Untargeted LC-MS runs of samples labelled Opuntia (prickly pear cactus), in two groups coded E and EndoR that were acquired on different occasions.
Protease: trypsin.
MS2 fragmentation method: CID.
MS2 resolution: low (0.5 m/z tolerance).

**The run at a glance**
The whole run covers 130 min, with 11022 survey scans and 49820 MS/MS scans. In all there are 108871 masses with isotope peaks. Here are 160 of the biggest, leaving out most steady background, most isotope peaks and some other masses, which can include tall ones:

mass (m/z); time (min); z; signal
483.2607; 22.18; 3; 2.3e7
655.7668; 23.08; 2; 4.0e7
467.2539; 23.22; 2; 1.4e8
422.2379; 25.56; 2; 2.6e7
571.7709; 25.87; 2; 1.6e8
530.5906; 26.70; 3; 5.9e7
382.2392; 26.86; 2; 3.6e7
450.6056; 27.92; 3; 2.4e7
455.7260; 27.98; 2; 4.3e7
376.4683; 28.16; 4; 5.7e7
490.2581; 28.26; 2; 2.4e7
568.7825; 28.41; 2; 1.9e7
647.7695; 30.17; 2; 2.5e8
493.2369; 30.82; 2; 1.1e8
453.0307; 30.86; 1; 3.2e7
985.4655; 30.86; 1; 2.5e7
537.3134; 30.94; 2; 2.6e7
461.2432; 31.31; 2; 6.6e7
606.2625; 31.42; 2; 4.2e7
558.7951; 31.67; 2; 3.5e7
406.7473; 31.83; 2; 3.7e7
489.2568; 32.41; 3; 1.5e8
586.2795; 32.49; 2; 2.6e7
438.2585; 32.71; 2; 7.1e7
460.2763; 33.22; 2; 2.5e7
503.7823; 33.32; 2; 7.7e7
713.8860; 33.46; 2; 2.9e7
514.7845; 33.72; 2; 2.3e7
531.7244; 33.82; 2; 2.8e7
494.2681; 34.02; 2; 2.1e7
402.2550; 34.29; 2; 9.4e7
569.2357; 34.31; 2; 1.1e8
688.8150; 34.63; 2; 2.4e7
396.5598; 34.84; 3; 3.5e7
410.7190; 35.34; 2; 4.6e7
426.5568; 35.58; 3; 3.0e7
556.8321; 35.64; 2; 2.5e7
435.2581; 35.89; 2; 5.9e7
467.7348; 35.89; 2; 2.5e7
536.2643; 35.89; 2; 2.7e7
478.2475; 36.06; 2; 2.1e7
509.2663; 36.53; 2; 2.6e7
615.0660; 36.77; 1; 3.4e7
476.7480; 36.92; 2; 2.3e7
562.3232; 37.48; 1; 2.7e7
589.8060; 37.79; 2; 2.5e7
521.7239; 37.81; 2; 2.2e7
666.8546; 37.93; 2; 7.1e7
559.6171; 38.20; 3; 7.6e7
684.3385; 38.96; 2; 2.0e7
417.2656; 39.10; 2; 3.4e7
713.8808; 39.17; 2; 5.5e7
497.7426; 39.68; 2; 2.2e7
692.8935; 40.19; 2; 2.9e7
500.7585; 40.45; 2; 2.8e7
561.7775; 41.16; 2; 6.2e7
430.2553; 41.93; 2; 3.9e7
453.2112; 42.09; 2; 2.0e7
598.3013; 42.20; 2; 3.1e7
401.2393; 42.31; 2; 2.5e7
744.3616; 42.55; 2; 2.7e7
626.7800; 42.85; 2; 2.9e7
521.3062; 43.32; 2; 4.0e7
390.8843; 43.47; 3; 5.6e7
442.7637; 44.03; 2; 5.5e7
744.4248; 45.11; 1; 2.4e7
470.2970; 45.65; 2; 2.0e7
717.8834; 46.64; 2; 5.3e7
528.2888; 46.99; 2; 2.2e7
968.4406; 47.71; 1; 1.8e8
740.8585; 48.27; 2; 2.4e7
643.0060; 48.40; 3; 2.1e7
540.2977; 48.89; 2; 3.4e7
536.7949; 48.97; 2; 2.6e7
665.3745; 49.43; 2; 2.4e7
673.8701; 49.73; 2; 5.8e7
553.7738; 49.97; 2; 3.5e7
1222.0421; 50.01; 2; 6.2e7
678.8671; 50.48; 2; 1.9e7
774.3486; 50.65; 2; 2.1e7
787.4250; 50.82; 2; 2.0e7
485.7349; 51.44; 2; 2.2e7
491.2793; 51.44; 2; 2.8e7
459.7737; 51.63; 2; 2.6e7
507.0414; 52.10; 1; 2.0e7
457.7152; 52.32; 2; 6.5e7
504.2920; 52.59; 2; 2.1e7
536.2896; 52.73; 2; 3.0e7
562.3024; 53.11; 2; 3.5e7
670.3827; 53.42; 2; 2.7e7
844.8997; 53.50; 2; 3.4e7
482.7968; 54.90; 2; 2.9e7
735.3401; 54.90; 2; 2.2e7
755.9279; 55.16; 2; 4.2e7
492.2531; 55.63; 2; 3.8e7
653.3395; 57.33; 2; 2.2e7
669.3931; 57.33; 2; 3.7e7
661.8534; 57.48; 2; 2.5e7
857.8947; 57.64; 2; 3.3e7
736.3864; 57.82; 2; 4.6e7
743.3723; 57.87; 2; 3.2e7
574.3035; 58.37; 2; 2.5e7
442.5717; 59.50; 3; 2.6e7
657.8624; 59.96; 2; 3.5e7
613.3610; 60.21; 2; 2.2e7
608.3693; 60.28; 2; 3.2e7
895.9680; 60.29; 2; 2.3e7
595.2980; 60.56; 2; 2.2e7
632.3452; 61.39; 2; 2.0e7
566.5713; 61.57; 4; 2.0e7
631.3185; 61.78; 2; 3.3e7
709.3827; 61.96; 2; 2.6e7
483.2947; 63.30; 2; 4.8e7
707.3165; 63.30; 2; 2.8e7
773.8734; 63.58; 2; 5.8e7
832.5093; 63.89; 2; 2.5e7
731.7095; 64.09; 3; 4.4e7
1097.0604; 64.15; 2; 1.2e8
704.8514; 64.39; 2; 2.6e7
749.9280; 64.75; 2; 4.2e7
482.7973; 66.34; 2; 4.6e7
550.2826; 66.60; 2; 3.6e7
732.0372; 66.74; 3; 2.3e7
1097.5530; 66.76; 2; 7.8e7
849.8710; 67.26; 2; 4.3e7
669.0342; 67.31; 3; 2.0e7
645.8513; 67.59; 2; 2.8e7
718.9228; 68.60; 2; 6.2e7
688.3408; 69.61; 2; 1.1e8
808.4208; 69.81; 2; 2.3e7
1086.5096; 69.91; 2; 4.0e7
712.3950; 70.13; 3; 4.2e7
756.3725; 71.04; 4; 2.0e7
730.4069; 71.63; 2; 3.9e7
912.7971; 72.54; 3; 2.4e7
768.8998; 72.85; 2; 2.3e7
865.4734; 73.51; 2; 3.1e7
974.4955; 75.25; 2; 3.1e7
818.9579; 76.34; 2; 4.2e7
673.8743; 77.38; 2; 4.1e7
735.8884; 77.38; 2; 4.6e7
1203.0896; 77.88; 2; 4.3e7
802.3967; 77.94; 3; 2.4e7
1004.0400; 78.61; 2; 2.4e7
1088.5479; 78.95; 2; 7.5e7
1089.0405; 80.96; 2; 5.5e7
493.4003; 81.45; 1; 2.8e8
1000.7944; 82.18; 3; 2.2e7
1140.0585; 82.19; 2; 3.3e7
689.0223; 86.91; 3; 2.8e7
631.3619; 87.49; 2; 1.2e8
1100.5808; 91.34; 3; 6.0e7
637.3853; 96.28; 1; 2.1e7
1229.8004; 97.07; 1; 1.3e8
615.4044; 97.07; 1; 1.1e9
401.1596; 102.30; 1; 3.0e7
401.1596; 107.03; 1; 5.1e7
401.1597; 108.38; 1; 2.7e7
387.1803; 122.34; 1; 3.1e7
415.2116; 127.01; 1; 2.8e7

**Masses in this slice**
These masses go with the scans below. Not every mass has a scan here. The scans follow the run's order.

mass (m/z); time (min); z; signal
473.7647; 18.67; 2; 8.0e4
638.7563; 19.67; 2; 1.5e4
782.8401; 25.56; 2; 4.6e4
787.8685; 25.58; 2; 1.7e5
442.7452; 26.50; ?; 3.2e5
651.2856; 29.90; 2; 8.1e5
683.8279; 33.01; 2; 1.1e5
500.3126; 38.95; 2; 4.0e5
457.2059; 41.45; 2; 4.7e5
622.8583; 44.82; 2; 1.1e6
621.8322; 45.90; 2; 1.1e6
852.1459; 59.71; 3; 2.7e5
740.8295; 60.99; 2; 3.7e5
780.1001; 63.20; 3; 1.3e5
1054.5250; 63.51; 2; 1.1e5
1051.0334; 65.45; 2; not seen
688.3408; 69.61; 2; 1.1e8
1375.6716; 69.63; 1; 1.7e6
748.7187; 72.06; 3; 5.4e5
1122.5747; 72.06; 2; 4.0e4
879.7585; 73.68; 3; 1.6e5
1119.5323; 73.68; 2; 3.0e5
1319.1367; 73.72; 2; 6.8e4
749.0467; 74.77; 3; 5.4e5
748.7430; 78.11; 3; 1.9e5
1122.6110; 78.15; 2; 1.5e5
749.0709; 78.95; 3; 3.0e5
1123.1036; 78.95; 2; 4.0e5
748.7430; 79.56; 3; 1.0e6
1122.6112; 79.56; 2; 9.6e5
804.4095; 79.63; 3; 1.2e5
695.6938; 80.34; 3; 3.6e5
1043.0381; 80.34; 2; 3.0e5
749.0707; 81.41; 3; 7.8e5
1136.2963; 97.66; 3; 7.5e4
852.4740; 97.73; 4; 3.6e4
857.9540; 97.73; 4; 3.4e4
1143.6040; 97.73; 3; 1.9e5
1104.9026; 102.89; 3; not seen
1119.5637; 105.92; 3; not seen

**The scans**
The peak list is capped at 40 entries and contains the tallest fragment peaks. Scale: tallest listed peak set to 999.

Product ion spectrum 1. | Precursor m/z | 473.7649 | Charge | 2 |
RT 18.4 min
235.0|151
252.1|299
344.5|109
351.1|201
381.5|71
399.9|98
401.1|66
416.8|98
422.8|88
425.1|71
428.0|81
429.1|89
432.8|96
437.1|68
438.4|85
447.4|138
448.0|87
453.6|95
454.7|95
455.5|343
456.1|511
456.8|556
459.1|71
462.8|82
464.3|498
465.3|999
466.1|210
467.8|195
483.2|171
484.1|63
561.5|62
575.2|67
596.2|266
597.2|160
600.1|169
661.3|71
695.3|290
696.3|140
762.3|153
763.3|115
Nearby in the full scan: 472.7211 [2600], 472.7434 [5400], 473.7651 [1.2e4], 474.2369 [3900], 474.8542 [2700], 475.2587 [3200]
Putative IDs:
1) NHVLPNPR - very high, 99%
Matched peaks: 464.3 [b4+], 252.1 [b2+], 695.3 [y6+], 596.2 [y5+], 351.1 [b3+], 483.2 [y4+], 235.0 [b2-NH3+], 696.3 [y6+ isotope], 416.8 [y7++], 484.1 [y4+ isotope]

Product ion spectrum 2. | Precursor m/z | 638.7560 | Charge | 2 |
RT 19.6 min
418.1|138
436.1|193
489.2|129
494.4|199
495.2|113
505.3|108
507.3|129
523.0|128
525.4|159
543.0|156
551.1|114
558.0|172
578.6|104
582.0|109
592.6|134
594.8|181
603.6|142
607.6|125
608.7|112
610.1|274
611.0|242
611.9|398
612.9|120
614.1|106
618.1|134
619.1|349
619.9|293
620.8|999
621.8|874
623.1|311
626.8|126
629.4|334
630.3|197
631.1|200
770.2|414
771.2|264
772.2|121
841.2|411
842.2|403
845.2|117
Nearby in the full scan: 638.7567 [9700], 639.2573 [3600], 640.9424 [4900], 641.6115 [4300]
Putative IDs:
1) SGGSFAC[+57.0215]SSC[+57.0215]TR - very high, 99%
Matched peaks: 770.2 [y6+], 841.2 [y7+], 629.4 [p-H2O++], 610.1 [y5+], 771.2 [y6+ isotope], 436.1 [b5+ or y3+], 418.1 [b5-H2O+ or y3-H2O+], 489.2 [b6-H2O+], 523.0 [y4+]

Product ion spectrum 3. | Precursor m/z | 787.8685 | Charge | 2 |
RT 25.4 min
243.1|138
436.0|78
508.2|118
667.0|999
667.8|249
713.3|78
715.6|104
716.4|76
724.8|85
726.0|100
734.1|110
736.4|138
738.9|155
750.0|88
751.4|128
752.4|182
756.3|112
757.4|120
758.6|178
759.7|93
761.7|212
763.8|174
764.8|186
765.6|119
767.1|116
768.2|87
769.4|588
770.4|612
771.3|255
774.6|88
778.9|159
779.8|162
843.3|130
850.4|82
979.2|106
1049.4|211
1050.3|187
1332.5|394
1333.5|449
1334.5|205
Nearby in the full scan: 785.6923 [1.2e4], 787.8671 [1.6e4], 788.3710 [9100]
Putative IDs:
1) NQPSVAENGEISDSK - high, 90%
Matched peaks: 667.0 [y13++], 1332.5 [y13+], 1049.4 [y10+], 778.9 [p-H2O++], 243.1 [b2+], 508.2 [b5-H2O+], 436.0 [y4+]

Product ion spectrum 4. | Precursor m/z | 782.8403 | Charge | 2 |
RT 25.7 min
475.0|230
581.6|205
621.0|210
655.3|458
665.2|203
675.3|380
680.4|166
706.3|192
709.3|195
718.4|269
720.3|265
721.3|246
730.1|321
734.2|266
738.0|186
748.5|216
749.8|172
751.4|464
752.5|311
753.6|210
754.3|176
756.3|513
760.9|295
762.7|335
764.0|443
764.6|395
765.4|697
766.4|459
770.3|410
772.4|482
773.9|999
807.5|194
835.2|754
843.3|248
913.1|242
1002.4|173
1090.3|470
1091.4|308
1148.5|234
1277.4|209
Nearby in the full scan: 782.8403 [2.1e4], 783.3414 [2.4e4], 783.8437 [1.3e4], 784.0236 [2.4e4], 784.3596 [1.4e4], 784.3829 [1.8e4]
Putative IDs:
1) SQDSGPSADTSEDLR - high, 90%
Matched peaks: 773.9 [p-H2O++], 835.2 [y7+], 1090.3 [y10+], 675.3 [y13++], 730.1 [b8+], 1091.4 [y10+ isotope], 720.3 [y6+], 475.0 [b5+], 1277.4 [b13+]

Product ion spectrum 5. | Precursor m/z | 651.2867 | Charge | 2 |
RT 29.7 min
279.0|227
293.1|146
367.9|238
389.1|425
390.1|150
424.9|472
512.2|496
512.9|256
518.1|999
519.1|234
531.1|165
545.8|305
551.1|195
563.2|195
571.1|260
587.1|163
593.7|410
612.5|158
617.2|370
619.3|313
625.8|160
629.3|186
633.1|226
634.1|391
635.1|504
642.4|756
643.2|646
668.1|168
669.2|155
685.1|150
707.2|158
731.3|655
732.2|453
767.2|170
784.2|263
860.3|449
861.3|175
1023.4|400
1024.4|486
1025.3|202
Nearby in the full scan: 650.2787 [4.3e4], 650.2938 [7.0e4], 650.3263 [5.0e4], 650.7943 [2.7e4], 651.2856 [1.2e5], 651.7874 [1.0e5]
Putative IDs:
1) YDYENVDAGGAK - high, 90%
Matched peaks: 518.1 [y6+], 642.4 [p-H2O++], 731.3 [y8+], 512.2 [y10++], 860.3 [y9+], 1023.4 [y10+], 617.2 [y7+], 784.2 [b6+], 571.1 [b4+], 519.1 [y6+ isotope], 279.0 [b2+], 861.3 [y9+ isotope], 767.2 [b6-NH3+], 668.1 [b5-NH3+], 685.1 [b5+]

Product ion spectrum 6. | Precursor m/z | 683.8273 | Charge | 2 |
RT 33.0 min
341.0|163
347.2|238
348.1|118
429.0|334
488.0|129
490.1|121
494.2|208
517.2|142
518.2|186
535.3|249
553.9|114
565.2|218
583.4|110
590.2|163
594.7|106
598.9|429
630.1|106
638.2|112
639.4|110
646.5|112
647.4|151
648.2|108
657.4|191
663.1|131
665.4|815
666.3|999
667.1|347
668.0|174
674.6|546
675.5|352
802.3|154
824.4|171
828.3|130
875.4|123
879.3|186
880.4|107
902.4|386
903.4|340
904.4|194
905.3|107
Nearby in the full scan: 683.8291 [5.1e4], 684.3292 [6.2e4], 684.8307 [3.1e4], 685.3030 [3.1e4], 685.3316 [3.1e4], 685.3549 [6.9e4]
Putative IDs:
1) AVSTEDAQAFAEK - very high, 99%
Matched peaks: 674.6 [p-H2O++], 598.9 [y11++], 347.2 [y3+ or y6++], 565.2 [y5+], 494.2 [y4+], 879.3 [y8+], 802.3 [b8+], 488.0 [b5+], 880.4 [y8+ isotope]

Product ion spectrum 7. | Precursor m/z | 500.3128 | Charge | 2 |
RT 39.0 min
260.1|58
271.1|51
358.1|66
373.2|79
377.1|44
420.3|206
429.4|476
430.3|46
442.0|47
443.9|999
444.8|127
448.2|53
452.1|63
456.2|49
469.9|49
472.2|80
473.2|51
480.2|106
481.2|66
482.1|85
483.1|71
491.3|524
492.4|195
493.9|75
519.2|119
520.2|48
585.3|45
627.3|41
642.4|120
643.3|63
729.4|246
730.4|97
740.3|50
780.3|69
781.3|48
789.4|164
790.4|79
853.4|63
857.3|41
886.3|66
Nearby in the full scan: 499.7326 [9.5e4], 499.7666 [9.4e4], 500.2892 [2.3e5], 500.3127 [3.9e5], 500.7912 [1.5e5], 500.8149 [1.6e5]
Putative IDs:
1) AAQSGIVLLK - very high, 99%
Matched peaks: 491.3 [p-H2O++], 429.4 [y8++], 729.4 [y7+], 420.3 [y8-H2O++], 642.4 [y6+], 730.4 [y7+ isotope], 472.2 [y4+], 373.2 [y3+], 358.1 [b4+], 643.3 [y6+ isotope], 853.4 [b9+], 260.1 [y2+], 271.1 [b3+], 740.3 [b8+], 585.3 [y5+], 627.3 [b7+]

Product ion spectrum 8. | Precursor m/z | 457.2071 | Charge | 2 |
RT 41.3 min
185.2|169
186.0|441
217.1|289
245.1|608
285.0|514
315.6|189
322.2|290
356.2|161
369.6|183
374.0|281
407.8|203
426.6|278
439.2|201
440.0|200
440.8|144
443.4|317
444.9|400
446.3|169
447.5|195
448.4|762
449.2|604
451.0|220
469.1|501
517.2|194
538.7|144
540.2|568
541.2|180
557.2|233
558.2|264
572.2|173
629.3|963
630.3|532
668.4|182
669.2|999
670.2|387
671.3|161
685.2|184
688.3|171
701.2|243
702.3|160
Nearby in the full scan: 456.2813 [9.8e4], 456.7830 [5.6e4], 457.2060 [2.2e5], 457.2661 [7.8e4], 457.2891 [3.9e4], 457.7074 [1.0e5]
Putative IDs:
1) DEEAFFR - moderate, 70%
2) something else - very low, 30%
Matched peaks: 669.2 [y5+], 448.4 [p-H2O++], 245.1 [b2+], 540.2 [y4+], 469.1 [y3+], 444.9 [b4+], 670.2 [y5+ isotope], 322.2 [y2+], 217.1 [a2+], 374.0 [b3+], 541.2 [y4+ isotope]

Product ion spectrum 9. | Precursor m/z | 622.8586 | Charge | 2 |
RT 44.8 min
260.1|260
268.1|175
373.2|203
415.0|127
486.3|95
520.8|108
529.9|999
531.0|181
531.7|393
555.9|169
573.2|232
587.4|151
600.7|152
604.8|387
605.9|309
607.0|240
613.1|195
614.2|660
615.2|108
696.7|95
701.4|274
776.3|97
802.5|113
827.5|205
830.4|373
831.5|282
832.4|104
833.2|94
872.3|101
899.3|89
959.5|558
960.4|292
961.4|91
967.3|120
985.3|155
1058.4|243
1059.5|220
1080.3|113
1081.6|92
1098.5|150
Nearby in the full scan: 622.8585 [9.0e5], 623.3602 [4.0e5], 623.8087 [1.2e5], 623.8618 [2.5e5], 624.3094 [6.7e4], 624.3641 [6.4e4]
Putative IDs:
1) VSVEENTLIIK - very high, 99%
Matched peaks: 529.9 [y9++], 614.2 [p-H2O++], 959.5 [y8+], 830.4 [y7+], 960.4 [y8+ isotope], 701.4 [y6+], 260.1 [y2+], 1058.4 [y9+], 573.2 [y10++], 373.2 [y3+], 268.1 [b3-H2O+], 985.3 [b9+], 587.4 [y5+], 1098.5 [b10+], 415.0 [b4+], 967.3 [b9-H2O+], 872.3 [b8+], 486.3 [y4+]

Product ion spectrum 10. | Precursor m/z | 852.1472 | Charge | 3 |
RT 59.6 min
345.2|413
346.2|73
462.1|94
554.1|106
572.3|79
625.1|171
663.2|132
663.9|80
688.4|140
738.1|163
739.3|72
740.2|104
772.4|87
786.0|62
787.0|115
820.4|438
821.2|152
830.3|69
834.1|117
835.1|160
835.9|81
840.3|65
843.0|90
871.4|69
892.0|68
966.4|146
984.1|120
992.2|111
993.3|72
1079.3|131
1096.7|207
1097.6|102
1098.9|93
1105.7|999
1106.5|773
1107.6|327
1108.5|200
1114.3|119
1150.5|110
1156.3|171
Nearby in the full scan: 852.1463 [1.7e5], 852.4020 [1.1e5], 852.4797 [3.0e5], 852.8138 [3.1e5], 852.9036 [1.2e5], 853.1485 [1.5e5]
Putative IDs:
1) AVGLPAKPGSTIGSGNYIVTVGLGTPK - high, 90%
Matched peaks: 1105.7 [b24++], 345.2 [y3+], 1096.7 [b24-H2O++], 1156.3 [b25++], 992.2 [b21++], 772.4 [y8+], 572.3 [y6+], 871.4 [y9+], 892.0 [b19++], 786.0 [b17++]

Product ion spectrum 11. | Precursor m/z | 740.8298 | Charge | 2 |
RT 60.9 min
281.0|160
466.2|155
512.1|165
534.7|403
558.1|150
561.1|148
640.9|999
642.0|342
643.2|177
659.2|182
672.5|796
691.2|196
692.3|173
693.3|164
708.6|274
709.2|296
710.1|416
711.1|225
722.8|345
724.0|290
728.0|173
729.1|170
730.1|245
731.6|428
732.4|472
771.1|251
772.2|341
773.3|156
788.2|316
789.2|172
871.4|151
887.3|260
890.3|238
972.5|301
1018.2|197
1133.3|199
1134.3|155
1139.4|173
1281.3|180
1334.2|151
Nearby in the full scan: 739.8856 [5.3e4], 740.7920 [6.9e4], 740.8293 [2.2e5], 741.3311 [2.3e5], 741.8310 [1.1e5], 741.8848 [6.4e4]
Putative IDs: no reliable match

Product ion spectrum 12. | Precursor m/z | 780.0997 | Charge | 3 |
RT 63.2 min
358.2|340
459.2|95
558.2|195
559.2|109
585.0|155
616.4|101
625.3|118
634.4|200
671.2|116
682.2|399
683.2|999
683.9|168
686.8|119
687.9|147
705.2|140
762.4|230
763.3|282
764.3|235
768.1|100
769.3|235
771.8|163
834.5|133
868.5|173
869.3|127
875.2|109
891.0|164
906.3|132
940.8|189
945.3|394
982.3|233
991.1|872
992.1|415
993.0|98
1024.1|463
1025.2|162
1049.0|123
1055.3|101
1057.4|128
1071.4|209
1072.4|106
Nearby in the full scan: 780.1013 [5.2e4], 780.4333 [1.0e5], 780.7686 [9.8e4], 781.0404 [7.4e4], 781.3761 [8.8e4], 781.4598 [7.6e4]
Putative IDs:
1) LTAEIGDKVQIVGDDLLVTNPK - high, 90%
Matched peaks: 991.1 [b19++], 682.2 [b7-H2O+], 358.2 [y3+], 1071.4 [y10+], 634.4 [b12++], 558.2 [y5+], 940.8 [b18++], 891.0 [b17++], 585.0 [b11++ or b6+], 834.5 [b16++], 906.3 [y17++], 625.3 [b12-H2O++], 671.2 [y6+], 1072.4 [y10+ isotope], 1055.3 [b10+], 459.2 [y4+]

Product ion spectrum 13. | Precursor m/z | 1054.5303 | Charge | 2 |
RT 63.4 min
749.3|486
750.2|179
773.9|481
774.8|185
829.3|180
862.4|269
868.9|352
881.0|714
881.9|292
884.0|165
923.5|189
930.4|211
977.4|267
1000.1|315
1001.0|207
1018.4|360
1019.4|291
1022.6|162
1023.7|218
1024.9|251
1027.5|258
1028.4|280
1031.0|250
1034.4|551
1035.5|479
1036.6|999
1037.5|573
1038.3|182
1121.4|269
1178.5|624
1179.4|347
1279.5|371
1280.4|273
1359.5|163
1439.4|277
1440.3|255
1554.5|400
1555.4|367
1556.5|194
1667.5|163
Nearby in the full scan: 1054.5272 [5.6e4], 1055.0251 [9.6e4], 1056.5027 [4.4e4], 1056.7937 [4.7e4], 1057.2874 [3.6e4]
Putative IDs:
1) ILDVLDC[+57.0215]TGSGDIDTSTVVK - very high, 99%
Matched peaks: 1178.5 [y12+], 1034.4 [y10+], 749.3 [y7+], 1554.5 [y15+], 1279.5 [y13+], 1555.4 [y15+ isotope], 1179.4 [y12+ isotope], 1439.4 [y14+], 1280.4 [y13+ isotope], 862.4 [y8+], 1121.4 [y11+], 977.4 [y9+], 1440.3 [y14+ isotope], 930.4 [b8+], 829.3 [b7+], 750.2 [y7+ isotope], 884.0 [y17++], 1359.5 [b13+]

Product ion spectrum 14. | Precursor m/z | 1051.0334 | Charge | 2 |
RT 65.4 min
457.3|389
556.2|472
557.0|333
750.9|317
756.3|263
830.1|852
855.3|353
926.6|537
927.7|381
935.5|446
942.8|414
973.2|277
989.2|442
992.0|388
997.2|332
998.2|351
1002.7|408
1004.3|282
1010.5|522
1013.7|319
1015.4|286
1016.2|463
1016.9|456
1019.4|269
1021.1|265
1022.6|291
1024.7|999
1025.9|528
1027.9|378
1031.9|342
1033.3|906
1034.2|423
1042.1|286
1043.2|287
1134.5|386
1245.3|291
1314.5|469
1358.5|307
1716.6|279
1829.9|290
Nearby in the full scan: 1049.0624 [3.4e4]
Putative IDs:
1) AGELTAAELDNLM[+15.9949]TVVANPR - high, 90%
Matched peaks: 556.2 [y5+], 457.3 [y4+], 1358.5 [y12+], 1245.3 [y11+], 1829.9 [b18+], 1015.4 [y19++], 1042.1 [p-H2O++], 756.3 [y7+]

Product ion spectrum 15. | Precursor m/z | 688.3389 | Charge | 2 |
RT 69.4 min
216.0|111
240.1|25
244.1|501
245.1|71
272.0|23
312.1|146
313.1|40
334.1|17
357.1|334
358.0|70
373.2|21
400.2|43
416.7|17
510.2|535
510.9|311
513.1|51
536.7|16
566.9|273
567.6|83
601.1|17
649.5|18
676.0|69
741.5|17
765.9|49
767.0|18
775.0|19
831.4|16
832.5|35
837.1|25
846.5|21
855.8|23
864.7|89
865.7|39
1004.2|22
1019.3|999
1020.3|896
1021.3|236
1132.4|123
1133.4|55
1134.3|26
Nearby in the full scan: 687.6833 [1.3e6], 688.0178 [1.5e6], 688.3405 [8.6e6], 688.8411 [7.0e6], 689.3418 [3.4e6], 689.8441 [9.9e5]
Putative IDs:
1) GWIPC[+57.0215]LEFEPK - very high, 98%
Matched peaks: 1019.3 [y8+], 510.2 [y8++], 244.1 [y2+ or b2+], 357.1 [b3+], 566.9 [y9++], 1132.4 [b9+ or y9+], 216.0 [a2+], 358.0 [b3+ isotope], 373.2 [y3+]

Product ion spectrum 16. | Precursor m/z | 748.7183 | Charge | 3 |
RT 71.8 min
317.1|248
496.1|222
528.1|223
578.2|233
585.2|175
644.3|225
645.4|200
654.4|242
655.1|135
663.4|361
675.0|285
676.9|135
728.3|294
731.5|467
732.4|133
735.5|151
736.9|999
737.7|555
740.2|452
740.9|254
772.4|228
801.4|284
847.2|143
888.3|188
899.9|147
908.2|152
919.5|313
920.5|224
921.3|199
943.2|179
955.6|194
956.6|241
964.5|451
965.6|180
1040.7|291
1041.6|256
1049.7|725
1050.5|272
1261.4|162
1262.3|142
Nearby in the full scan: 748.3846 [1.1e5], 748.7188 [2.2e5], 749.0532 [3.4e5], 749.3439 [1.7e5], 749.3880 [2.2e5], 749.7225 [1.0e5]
Putative IDs:
1) HQDFPGSNNGTGLFQTIIGLK - high, 90%
Matched peaks: 736.9 [b14++], 1049.7 [b20++], 964.5 [b18++], 663.4 [b13++], 919.5 [y8+], 1040.7 [b20-H2O++], 317.1 [y3+], 654.4 [b13-H2O++], 578.2 [b11++], 772.4 [y7+], 644.3 [y6+], 920.5 [y8+ isotope], 528.1 [b4+], 955.6 [b18-H2O++], 908.2 [b17++]

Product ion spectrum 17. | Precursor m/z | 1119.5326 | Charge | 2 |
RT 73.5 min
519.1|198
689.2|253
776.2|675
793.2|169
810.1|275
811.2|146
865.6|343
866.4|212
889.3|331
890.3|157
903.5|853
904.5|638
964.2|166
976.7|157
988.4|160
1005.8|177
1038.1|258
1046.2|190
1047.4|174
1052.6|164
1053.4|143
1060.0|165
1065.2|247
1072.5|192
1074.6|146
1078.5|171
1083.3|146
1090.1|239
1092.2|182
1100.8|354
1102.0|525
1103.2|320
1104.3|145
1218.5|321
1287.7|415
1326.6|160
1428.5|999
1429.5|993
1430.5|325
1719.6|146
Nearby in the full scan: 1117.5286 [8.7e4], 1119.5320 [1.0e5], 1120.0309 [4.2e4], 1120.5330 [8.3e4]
Putative IDs:
1) FQEYNQPLDDVLSGLGEGEK - high, 90%
Matched peaks: 1428.5 [y14+], 1429.5 [y14+ isotope], 776.2 [y8+], 889.3 [y9+], 1218.5 [y12+], 1103.2 [y11+], 810.1 [b6+], 689.2 [y7+], 519.1 [y5+], 793.2 [b6-NH3+], 988.4 [y10+], 1719.6 [b15+], 811.2 [b6+ isotope], 1104.3 [y11+ isotope]

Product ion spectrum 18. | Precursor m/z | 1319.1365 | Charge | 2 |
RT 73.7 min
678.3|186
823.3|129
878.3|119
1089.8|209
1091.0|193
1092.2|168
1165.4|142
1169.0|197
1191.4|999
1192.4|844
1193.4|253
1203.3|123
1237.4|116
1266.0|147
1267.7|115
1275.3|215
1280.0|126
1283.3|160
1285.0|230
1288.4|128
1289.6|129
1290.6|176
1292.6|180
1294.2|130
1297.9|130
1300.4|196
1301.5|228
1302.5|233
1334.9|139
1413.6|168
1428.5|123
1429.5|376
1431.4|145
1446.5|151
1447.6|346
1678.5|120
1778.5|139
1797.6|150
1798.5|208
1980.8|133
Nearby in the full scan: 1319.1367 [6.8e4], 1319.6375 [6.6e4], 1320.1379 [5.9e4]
Putative IDs:
1) AGTQTPTGFVMNLQPSEAEAGFDIR - high, 90%
Matched peaks: 1191.4 [y11+], 1192.4 [y11+ isotope], 1429.5 [b14-NH3+], 1302.5 [y12-NH3+], 1301.5 [b13-NH3+ or y12-H2O+], 1089.8 [y20++], 1300.4 [b13-H2O+], 678.3 [y6+], 1446.5 [b14+], 1980.8 [y18+], 1428.5 [b14-H2O+], 878.3 [y8+]

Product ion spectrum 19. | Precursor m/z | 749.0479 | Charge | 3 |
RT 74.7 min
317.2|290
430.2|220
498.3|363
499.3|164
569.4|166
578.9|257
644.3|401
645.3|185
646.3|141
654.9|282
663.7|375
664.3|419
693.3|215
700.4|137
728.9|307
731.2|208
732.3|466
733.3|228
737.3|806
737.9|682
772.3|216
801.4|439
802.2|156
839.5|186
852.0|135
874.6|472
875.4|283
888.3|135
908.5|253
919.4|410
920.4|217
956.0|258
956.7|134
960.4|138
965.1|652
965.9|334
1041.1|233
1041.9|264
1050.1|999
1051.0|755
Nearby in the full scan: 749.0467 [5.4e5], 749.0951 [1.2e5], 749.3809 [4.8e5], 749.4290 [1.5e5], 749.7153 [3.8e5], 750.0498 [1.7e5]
Relative to scan 16, the neutral mass is about 0.99 Da heavier. The peaks in common include that scan's b13++, b14++, b17++, b20++, y3+, y6+, y7+ and y8+.
Putative IDs:
1) HQDFPGSNN[+0.9840]GTGLFQTIIGLK - moderate, 70%
2) HQDFPGSN[+0.9840]NGTGLFQTIIGLK - very low, 10%
3) HQ[+0.9840]DFPGSNNGTGLFQTIIGLK - very low, 5%
4) something else - very low, 15%
Matched peaks, taking the likeliest candidate: 1050.1 [b20++], 737.3 [b14++], 965.1 [b18++], 801.4 [b15++], 919.4 [y8+], 644.3 [y6+], 663.7 [b13++], 317.2 [y3+], 654.9 [b13-H2O++], 956.0 [b18-H2O++], 578.9 [b11++], 908.5 [b17++], 1041.1 [b20-H2O++], 430.2 [y4+], 920.4 [y8+ isotope], 772.3 [y7+], 645.3 [y6+ isotope], 852.0 [b16++]

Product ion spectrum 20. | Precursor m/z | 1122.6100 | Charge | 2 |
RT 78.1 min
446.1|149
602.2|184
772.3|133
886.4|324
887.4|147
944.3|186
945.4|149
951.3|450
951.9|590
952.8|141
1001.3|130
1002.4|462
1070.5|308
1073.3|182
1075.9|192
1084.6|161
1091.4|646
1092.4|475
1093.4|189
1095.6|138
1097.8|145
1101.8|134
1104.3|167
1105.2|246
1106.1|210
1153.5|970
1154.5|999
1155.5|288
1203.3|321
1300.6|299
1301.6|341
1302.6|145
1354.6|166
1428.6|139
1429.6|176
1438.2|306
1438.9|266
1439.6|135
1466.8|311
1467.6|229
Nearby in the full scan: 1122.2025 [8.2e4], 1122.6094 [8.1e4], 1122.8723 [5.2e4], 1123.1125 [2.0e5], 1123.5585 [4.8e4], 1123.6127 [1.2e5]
Putative IDs:
1) AAVTPAFSAQFPGLNGLGVSLAR - high, 90%
Matched peaks: 1153.5 [y12+], 1091.4 [b11+], 951.9 [y19++], 1092.4 [b11+ isotope], 1002.4 [y20++], 886.4 [y9+], 1300.6 [y13+], 944.3 [b10+], 602.2 [y6+], 446.1 [y4+], 887.4 [y9+ isotope], 1428.6 [y14+], 772.3 [y8+]

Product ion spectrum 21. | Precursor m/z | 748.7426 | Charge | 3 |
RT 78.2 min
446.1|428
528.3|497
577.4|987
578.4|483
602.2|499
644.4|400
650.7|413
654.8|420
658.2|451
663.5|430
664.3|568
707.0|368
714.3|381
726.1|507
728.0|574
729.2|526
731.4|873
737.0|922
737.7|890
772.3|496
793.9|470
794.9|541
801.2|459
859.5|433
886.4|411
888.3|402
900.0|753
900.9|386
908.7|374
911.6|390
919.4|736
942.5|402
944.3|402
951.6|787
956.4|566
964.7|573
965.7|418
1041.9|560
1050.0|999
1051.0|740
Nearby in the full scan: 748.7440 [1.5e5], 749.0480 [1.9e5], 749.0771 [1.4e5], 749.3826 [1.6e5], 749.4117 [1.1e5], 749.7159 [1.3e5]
The same neutral mass as scan 20, in a different charge state and at about the same time. Shared peaks include that scan's b10+, y4+, y6+, y8+, y9+ and y19++.
Putative IDs:
1) AAVTPAFSAQFPGLNGLGVSLAR - high, 90%
Matched peaks: 577.4 [y12++], 737.0 [b15++], 951.6 [y19++], 900.0 [b19++], 602.2 [y6+], 772.3 [y8+], 793.9 [y16++], 658.2 [b7+], 446.1 [y4+], 650.7 [y13++], 886.4 [y9+], 944.3 [b10+]

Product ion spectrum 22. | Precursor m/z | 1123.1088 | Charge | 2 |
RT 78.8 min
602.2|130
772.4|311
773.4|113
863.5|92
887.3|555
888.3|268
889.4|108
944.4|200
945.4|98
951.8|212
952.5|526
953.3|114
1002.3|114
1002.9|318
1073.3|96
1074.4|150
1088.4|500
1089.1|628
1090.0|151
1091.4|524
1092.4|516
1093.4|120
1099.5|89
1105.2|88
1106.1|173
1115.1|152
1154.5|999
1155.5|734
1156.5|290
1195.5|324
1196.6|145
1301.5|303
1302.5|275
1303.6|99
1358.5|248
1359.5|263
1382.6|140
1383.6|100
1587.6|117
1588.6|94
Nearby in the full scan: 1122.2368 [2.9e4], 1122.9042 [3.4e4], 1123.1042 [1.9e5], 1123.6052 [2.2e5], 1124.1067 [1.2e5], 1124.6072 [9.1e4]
Against scan 21, this peptide measures about 1.00 Da heavier. Shared peaks include scan 21's b10+, y6+ and y8+.
Putative IDs:
1) AAVTPAFSAQFPGLN[+0.9840]GLGVSLAR - high, 85%
2) something else - very low, 15%
Matched peaks: 1154.5 [y12+], 1155.5 [y12+ isotope], 887.3 [y9+], 952.5 [y19++], 1091.4 [b11+], 1002.9 [y20++], 772.4 [y8+], 1301.5 [y13+], 1302.5 [y13+ isotope], 888.3 [y9+ isotope], 1359.5 [b14+ isotope], 1358.5 [b14+], 944.4 [b10+], 1074.4 [b11-NH3+], 602.2 [y6+], 1587.6 [y16+], 773.4 [y8+ isotope], 945.4 [b10+ isotope], 1588.6 [y16+ isotope]

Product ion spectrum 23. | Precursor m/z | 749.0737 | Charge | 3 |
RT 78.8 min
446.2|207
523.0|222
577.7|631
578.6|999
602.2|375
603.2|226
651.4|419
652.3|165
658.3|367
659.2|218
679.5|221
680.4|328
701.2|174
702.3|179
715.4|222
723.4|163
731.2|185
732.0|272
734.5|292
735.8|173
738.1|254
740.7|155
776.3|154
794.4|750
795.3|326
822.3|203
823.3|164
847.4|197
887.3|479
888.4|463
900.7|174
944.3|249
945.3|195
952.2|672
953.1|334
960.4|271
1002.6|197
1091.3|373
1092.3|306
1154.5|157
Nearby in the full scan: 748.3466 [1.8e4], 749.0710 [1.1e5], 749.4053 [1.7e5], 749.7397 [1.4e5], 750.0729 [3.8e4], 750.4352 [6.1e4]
The same neutral mass as scan 22, at another charge and at about the same time. Recurring here: scan 22's b10+, b11+, y6+, y9+, y12+, y19++ and y20++.
Putative IDs:
1) AAVTPAFSAQFPGLN[+0.9840]GLGVSLAR - high, 90%
Matched peaks: 794.4 [y16++], 952.2 [y19++], 577.7 [y12++], 887.3 [y9+], 651.4 [y13++], 602.2 [y6+], 1091.3 [b11+], 658.3 [b7+], 1092.3 [b11+ isotope], 944.3 [b10+], 715.4 [y7+ or y14++], 446.2 [y4+], 822.3 [b17++], 1002.6 [y20++], 900.7 [b19++], 1154.5 [y12+]

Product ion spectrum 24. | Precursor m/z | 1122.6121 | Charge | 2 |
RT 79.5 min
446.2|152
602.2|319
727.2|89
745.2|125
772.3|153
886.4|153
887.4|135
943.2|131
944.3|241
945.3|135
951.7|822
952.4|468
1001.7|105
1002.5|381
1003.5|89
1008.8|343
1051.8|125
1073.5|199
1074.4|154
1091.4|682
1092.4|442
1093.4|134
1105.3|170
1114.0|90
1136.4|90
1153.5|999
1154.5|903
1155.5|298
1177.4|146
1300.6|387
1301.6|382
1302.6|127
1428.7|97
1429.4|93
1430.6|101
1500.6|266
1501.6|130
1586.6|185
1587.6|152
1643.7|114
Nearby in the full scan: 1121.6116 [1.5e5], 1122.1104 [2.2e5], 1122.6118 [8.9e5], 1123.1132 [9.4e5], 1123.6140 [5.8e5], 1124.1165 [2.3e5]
Same neutral mass as scan 21, at another charge. Recurring here: that scan's b10+, y4+, y6+, y8+, y9+ and y19++.
Putative IDs:
1) AAVTPAFSAQFPGLNGLGVSLAR - very high, 98%
Matched peaks: 1153.5 [y12+], 1154.5 [y12+ isotope], 951.7 [y19++], 1091.4 [b11+], 1092.4 [b11+ isotope], 1300.6 [y13+], 1301.6 [y13+ isotope], 1002.5 [y20++], 602.2 [y6+], 944.3 [b10+], 1073.5 [b11-H2O+], 886.4 [y9+], 772.3 [y8+], 446.2 [y4+], 945.3 [b10+ isotope], 745.2 [b8+], 1428.7 [y14+], 727.2 [b8-H2O+]

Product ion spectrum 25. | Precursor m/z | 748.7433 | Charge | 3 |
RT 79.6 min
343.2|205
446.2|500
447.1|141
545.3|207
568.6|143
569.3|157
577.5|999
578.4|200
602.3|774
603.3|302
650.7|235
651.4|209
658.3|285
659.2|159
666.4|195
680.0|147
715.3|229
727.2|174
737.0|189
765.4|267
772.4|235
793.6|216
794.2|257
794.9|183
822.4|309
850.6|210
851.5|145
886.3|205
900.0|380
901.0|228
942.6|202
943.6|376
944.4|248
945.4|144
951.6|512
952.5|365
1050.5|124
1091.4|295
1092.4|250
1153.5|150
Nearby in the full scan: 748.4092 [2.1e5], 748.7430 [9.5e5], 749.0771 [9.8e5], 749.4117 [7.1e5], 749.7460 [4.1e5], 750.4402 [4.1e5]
Same neutral mass as scan 24, at another charge and at about the same time. The peaks in common include scan 24's b11+, y4+, y6+, y8+, y9+, y12+ and y19++.
Putative IDs:
1) AAVTPAFSAQFPGLNGLGVSLAR - high, 90%
Matched peaks: 577.5 [y12++], 602.3 [y6+], 951.6 [y19++], 446.2 [y4+], 900.0 [b19++], 943.6 [b20++], 822.4 [b17++], 603.3 [y6+ isotope], 1091.4 [b11+], 658.3 [b7+], 765.4 [b16++], 794.2 [y16++], 1092.4 [b11+ isotope], 650.7 [y13++], 772.4 [y8+], 715.3 [y7+ or y14++], 850.6 [b18++], 545.3 [y5+], 886.3 [y9+], 343.2 [b4+], 942.6 [y19-H2O++], 737.0 [b15++], 727.2 [b8-H2O+], 659.2 [b7+ isotope], 1153.5 [y12+], 680.0 [b14++], 447.1 [y4+ isotope]

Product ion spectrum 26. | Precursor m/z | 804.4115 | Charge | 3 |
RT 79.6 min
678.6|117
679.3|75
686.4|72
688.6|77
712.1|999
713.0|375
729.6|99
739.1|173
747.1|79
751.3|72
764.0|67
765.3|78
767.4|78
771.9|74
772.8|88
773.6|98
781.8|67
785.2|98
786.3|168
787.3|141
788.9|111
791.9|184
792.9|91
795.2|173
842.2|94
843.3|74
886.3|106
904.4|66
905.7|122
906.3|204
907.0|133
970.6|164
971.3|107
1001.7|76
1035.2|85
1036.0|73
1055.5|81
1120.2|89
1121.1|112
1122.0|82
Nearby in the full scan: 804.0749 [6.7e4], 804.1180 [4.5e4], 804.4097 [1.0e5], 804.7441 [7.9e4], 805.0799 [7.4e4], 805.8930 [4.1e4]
Putative IDs: no peptide assigned

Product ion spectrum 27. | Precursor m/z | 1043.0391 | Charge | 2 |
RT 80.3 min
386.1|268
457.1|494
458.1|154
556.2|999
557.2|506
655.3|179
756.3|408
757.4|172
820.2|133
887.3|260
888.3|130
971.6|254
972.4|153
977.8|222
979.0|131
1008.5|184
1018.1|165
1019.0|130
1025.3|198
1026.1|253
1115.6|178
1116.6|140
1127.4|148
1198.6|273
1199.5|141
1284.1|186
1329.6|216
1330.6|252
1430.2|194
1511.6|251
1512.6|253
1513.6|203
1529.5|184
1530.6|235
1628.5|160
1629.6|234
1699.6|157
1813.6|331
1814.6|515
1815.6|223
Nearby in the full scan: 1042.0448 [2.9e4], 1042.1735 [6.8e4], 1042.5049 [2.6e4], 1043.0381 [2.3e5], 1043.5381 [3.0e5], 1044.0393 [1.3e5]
Compared with scan 14, the neutral mass is about 15.99 Da lighter. Recurring here: scan 14's y4+, y5+ and y7+. Moved by the same mass: that scan's b18+ to 1813.6.
Putative IDs:
1) AGELTAAELDNLMTVVANPR - high, 90%
Matched peaks: 556.2 [y5+], 457.1 [y4+], 756.3 [y7+], 1813.6 [b18+], 1198.6 [b12+], 386.1 [y3+], 887.3 [y8+], 971.6 [b10+], 1512.6 [b15-NH3+], 1511.6 [b15-H2O+], 1329.6 [b13+], 1513.6 [b15-NH3+ isotope], 1529.5 [b15+], 655.3 [y6+], 757.4 [y7+ isotope], 1628.5 [b16+], 1699.6 [b17+], 458.1 [y4+ isotope], 972.4 [b10+ isotope], 1199.5 [b12+ isotope], 888.3 [y8+ isotope]

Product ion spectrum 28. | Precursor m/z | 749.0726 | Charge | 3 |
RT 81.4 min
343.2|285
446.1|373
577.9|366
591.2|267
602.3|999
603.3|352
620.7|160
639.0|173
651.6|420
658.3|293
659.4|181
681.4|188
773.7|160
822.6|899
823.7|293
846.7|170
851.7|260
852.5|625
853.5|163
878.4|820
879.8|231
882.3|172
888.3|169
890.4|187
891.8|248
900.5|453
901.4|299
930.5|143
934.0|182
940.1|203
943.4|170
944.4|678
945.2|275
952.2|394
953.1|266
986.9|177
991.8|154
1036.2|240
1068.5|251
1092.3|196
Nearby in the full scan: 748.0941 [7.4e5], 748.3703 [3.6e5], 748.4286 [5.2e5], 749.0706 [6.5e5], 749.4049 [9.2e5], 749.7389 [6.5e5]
Same precursor as scan 23, but 3 min later. The peaks in common include that scan's b10+, b17++, b19++, y4+, y6+, y12++, y13++ and y19++.
Putative IDs:
1) AAVTPAFSAQFPGLN[+0.9840]GLGVSLAR - moderate, 80%
2) something else - very low, 20%
Matched peaks: 602.3 [y6+], 822.6 [b17++], 944.4 [b10+], 900.5 [b19++], 651.6 [y13++], 952.2 [y19++], 446.1 [y4+], 577.9 [y12++], 603.3 [y6+ isotope], 658.3 [b7+], 343.2 [b4+], 1036.2 [b22++]

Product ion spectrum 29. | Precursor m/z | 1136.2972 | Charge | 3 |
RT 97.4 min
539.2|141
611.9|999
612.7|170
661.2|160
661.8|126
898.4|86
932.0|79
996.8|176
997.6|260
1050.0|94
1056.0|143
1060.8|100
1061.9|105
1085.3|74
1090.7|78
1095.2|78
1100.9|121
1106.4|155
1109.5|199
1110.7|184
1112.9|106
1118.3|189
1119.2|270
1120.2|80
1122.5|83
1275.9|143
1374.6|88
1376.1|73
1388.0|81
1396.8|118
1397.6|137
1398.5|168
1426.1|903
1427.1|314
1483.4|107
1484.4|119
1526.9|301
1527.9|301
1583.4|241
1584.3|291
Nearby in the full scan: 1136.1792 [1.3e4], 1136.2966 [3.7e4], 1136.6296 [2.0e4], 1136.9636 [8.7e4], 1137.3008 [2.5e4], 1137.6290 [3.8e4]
Putative IDs:
1) QILSDGPFSEVLTSAQEAIVVPPFVAIAVRPR - high, 90%
Matched peaks: 611.9 [y11++], 1426.1 [y27++], 1526.9 [y29++], 1583.4 [y30++], 1056.0 [y30+++], 539.2 [b5-H2O+], 1397.6 [y26++], 1483.4 [y28++]

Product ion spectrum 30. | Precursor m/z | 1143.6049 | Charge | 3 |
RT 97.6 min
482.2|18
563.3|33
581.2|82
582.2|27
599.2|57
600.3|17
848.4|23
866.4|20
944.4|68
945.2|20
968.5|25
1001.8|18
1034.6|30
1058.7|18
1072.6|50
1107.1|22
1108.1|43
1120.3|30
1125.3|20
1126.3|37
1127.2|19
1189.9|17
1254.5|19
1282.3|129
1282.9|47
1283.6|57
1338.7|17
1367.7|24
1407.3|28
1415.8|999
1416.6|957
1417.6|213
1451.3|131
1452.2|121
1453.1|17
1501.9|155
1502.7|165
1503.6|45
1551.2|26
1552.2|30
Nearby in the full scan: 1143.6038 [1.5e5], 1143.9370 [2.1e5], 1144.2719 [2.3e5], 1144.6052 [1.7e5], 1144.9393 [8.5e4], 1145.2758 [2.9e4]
Putative IDs:
1) TLLVTAPGLGQYVSGAILFEETLYQSTTDGKR - high, 90%
Matched peaks: 1415.8 [y26++], 1501.9 [y28++], 1451.3 [y27++], 1282.3 [y23++], 581.2 [b6-H2O+], 944.4 [y26+++], 599.2 [b6+], 1108.1 [y20++], 582.2 [b6-H2O+ isotope], 1551.2 [y29++], 848.4 [b9-H2O+], 866.4 [b9+], 600.3 [b6+ isotope]

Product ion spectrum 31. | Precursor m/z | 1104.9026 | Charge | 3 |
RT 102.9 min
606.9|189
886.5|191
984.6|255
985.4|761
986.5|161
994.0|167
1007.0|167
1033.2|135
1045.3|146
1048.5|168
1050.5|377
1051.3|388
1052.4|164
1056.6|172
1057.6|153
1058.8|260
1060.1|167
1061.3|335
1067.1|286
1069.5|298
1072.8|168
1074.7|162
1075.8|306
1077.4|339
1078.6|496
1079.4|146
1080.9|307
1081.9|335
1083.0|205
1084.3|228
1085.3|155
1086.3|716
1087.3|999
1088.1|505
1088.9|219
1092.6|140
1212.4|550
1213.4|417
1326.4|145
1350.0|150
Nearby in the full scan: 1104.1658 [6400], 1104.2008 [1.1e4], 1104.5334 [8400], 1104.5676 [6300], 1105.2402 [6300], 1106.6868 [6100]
Putative IDs:
1) ISWILSPMLSVVDDETTVIPGDDPALWVSR picked at isotope +1 - low, 60%
2) something else - low, 40%
Matched peaks: 1212.4 [y11+], 1213.4 [y11+ isotope], 1050.5 [b19++], 606.9 [y11++], 1350.0 [y25++], 1092.6 [y20++]

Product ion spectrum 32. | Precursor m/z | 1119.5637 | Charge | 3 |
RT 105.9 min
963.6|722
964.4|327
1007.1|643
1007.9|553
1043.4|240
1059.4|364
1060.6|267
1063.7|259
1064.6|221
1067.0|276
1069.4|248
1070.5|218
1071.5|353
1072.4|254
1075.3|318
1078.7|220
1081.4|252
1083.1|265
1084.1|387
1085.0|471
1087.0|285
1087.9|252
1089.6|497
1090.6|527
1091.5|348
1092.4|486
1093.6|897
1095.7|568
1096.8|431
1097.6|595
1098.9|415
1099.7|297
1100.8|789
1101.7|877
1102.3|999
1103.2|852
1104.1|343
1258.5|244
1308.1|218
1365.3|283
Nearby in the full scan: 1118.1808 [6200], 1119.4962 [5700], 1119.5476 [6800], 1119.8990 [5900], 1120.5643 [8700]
Putative IDs:
1) EAQMAVLVQEMLSPDLSFVLHTLSPTDNNR picked at isotope +1 - low, 55%
2) something else - low, 45%
Matched peaks: 1101.7 [b20++], 963.6 [y17++], 1007.1 [y18++], 1063.7 [y19++]

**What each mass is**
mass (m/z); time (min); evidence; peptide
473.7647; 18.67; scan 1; NHVLPNPR
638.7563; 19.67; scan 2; SGGSFAC[+57.0215]SSC[+57.0215]TR
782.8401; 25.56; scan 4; SQDSGPSADTSEDLR
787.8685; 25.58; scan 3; NQPSVAENGEISDSK
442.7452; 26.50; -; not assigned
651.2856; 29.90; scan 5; YDYENVDAGGAK
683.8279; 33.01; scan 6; AVSTEDAQAFAEK
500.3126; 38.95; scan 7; AAQSGIVLLK
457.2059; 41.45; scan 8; DEEAFFR (uncertain)
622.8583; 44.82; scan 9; VSVEENTLIIK
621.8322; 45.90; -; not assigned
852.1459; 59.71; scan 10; AVGLPAKPGSTIGSGNYIVTVGLGTPK
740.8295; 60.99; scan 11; not assigned
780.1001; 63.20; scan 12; LTAEIGDKVQIVGDDLLVTNPK
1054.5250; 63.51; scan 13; ILDVLDC[+57.0215]TGSGDIDTSTVVK
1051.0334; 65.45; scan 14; AGELTAAELDNLM[+15.9949]TVVANPR
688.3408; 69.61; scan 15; GWIPC[+57.0215]LEFEPK
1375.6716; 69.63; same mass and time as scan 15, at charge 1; GWIPC[+57.0215]LEFEPK
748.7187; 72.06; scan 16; HQDFPGSNNGTGLFQTIIGLK
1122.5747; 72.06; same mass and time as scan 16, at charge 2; HQDFPGSNNGTGLFQTIIGLK
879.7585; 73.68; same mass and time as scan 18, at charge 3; AGTQTPTGFVMNLQPSEAEAGFDIR
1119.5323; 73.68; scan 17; FQEYNQPLDDVLSGLGEGEK
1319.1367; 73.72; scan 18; AGTQTPTGFVMNLQPSEAEAGFDIR
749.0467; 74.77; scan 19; HQDFPGSNN[+0.9840]GTGLFQTIIGLK (site uncertain)
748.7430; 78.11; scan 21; AAVTPAFSAQFPGLNGLGVSLAR
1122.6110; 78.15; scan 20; AAVTPAFSAQFPGLNGLGVSLAR
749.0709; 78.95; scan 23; AAVTPAFSAQFPGLN[+0.9840]GLGVSLAR
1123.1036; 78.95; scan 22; AAVTPAFSAQFPGLN[+0.9840]GLGVSLAR
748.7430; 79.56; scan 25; AAVTPAFSAQFPGLNGLGVSLAR
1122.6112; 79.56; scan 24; AAVTPAFSAQFPGLNGLGVSLAR
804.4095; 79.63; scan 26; not assigned
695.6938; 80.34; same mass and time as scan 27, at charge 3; AGELTAAELDNLMTVVANPR
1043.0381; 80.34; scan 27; AGELTAAELDNLMTVVANPR
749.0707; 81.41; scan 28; AAVTPAFSAQFPGLN[+0.9840]GLGVSLAR (uncertain)
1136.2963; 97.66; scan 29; QILSDGPFSEVLTSAQEAIVVPPFVAIAVRPR
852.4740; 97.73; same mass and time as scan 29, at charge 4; QILSDGPFSEVLTSAQEAIVVPPFVAIAVRPR
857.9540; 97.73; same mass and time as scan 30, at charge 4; TLLVTAPGLGQYVSGAILFEETLYQSTTDGKR
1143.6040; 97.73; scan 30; TLLVTAPGLGQYVSGAILFEETLYQSTTDGKR
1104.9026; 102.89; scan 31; ISWILSPMLSVVDDETTVIPGDDPALWVSR picked at isotope +1 (uncertain)
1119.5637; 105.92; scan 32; EAQMAVLVQEMLSPDLSFVLHTLSPTDNNR picked at isotope +1 (uncertain)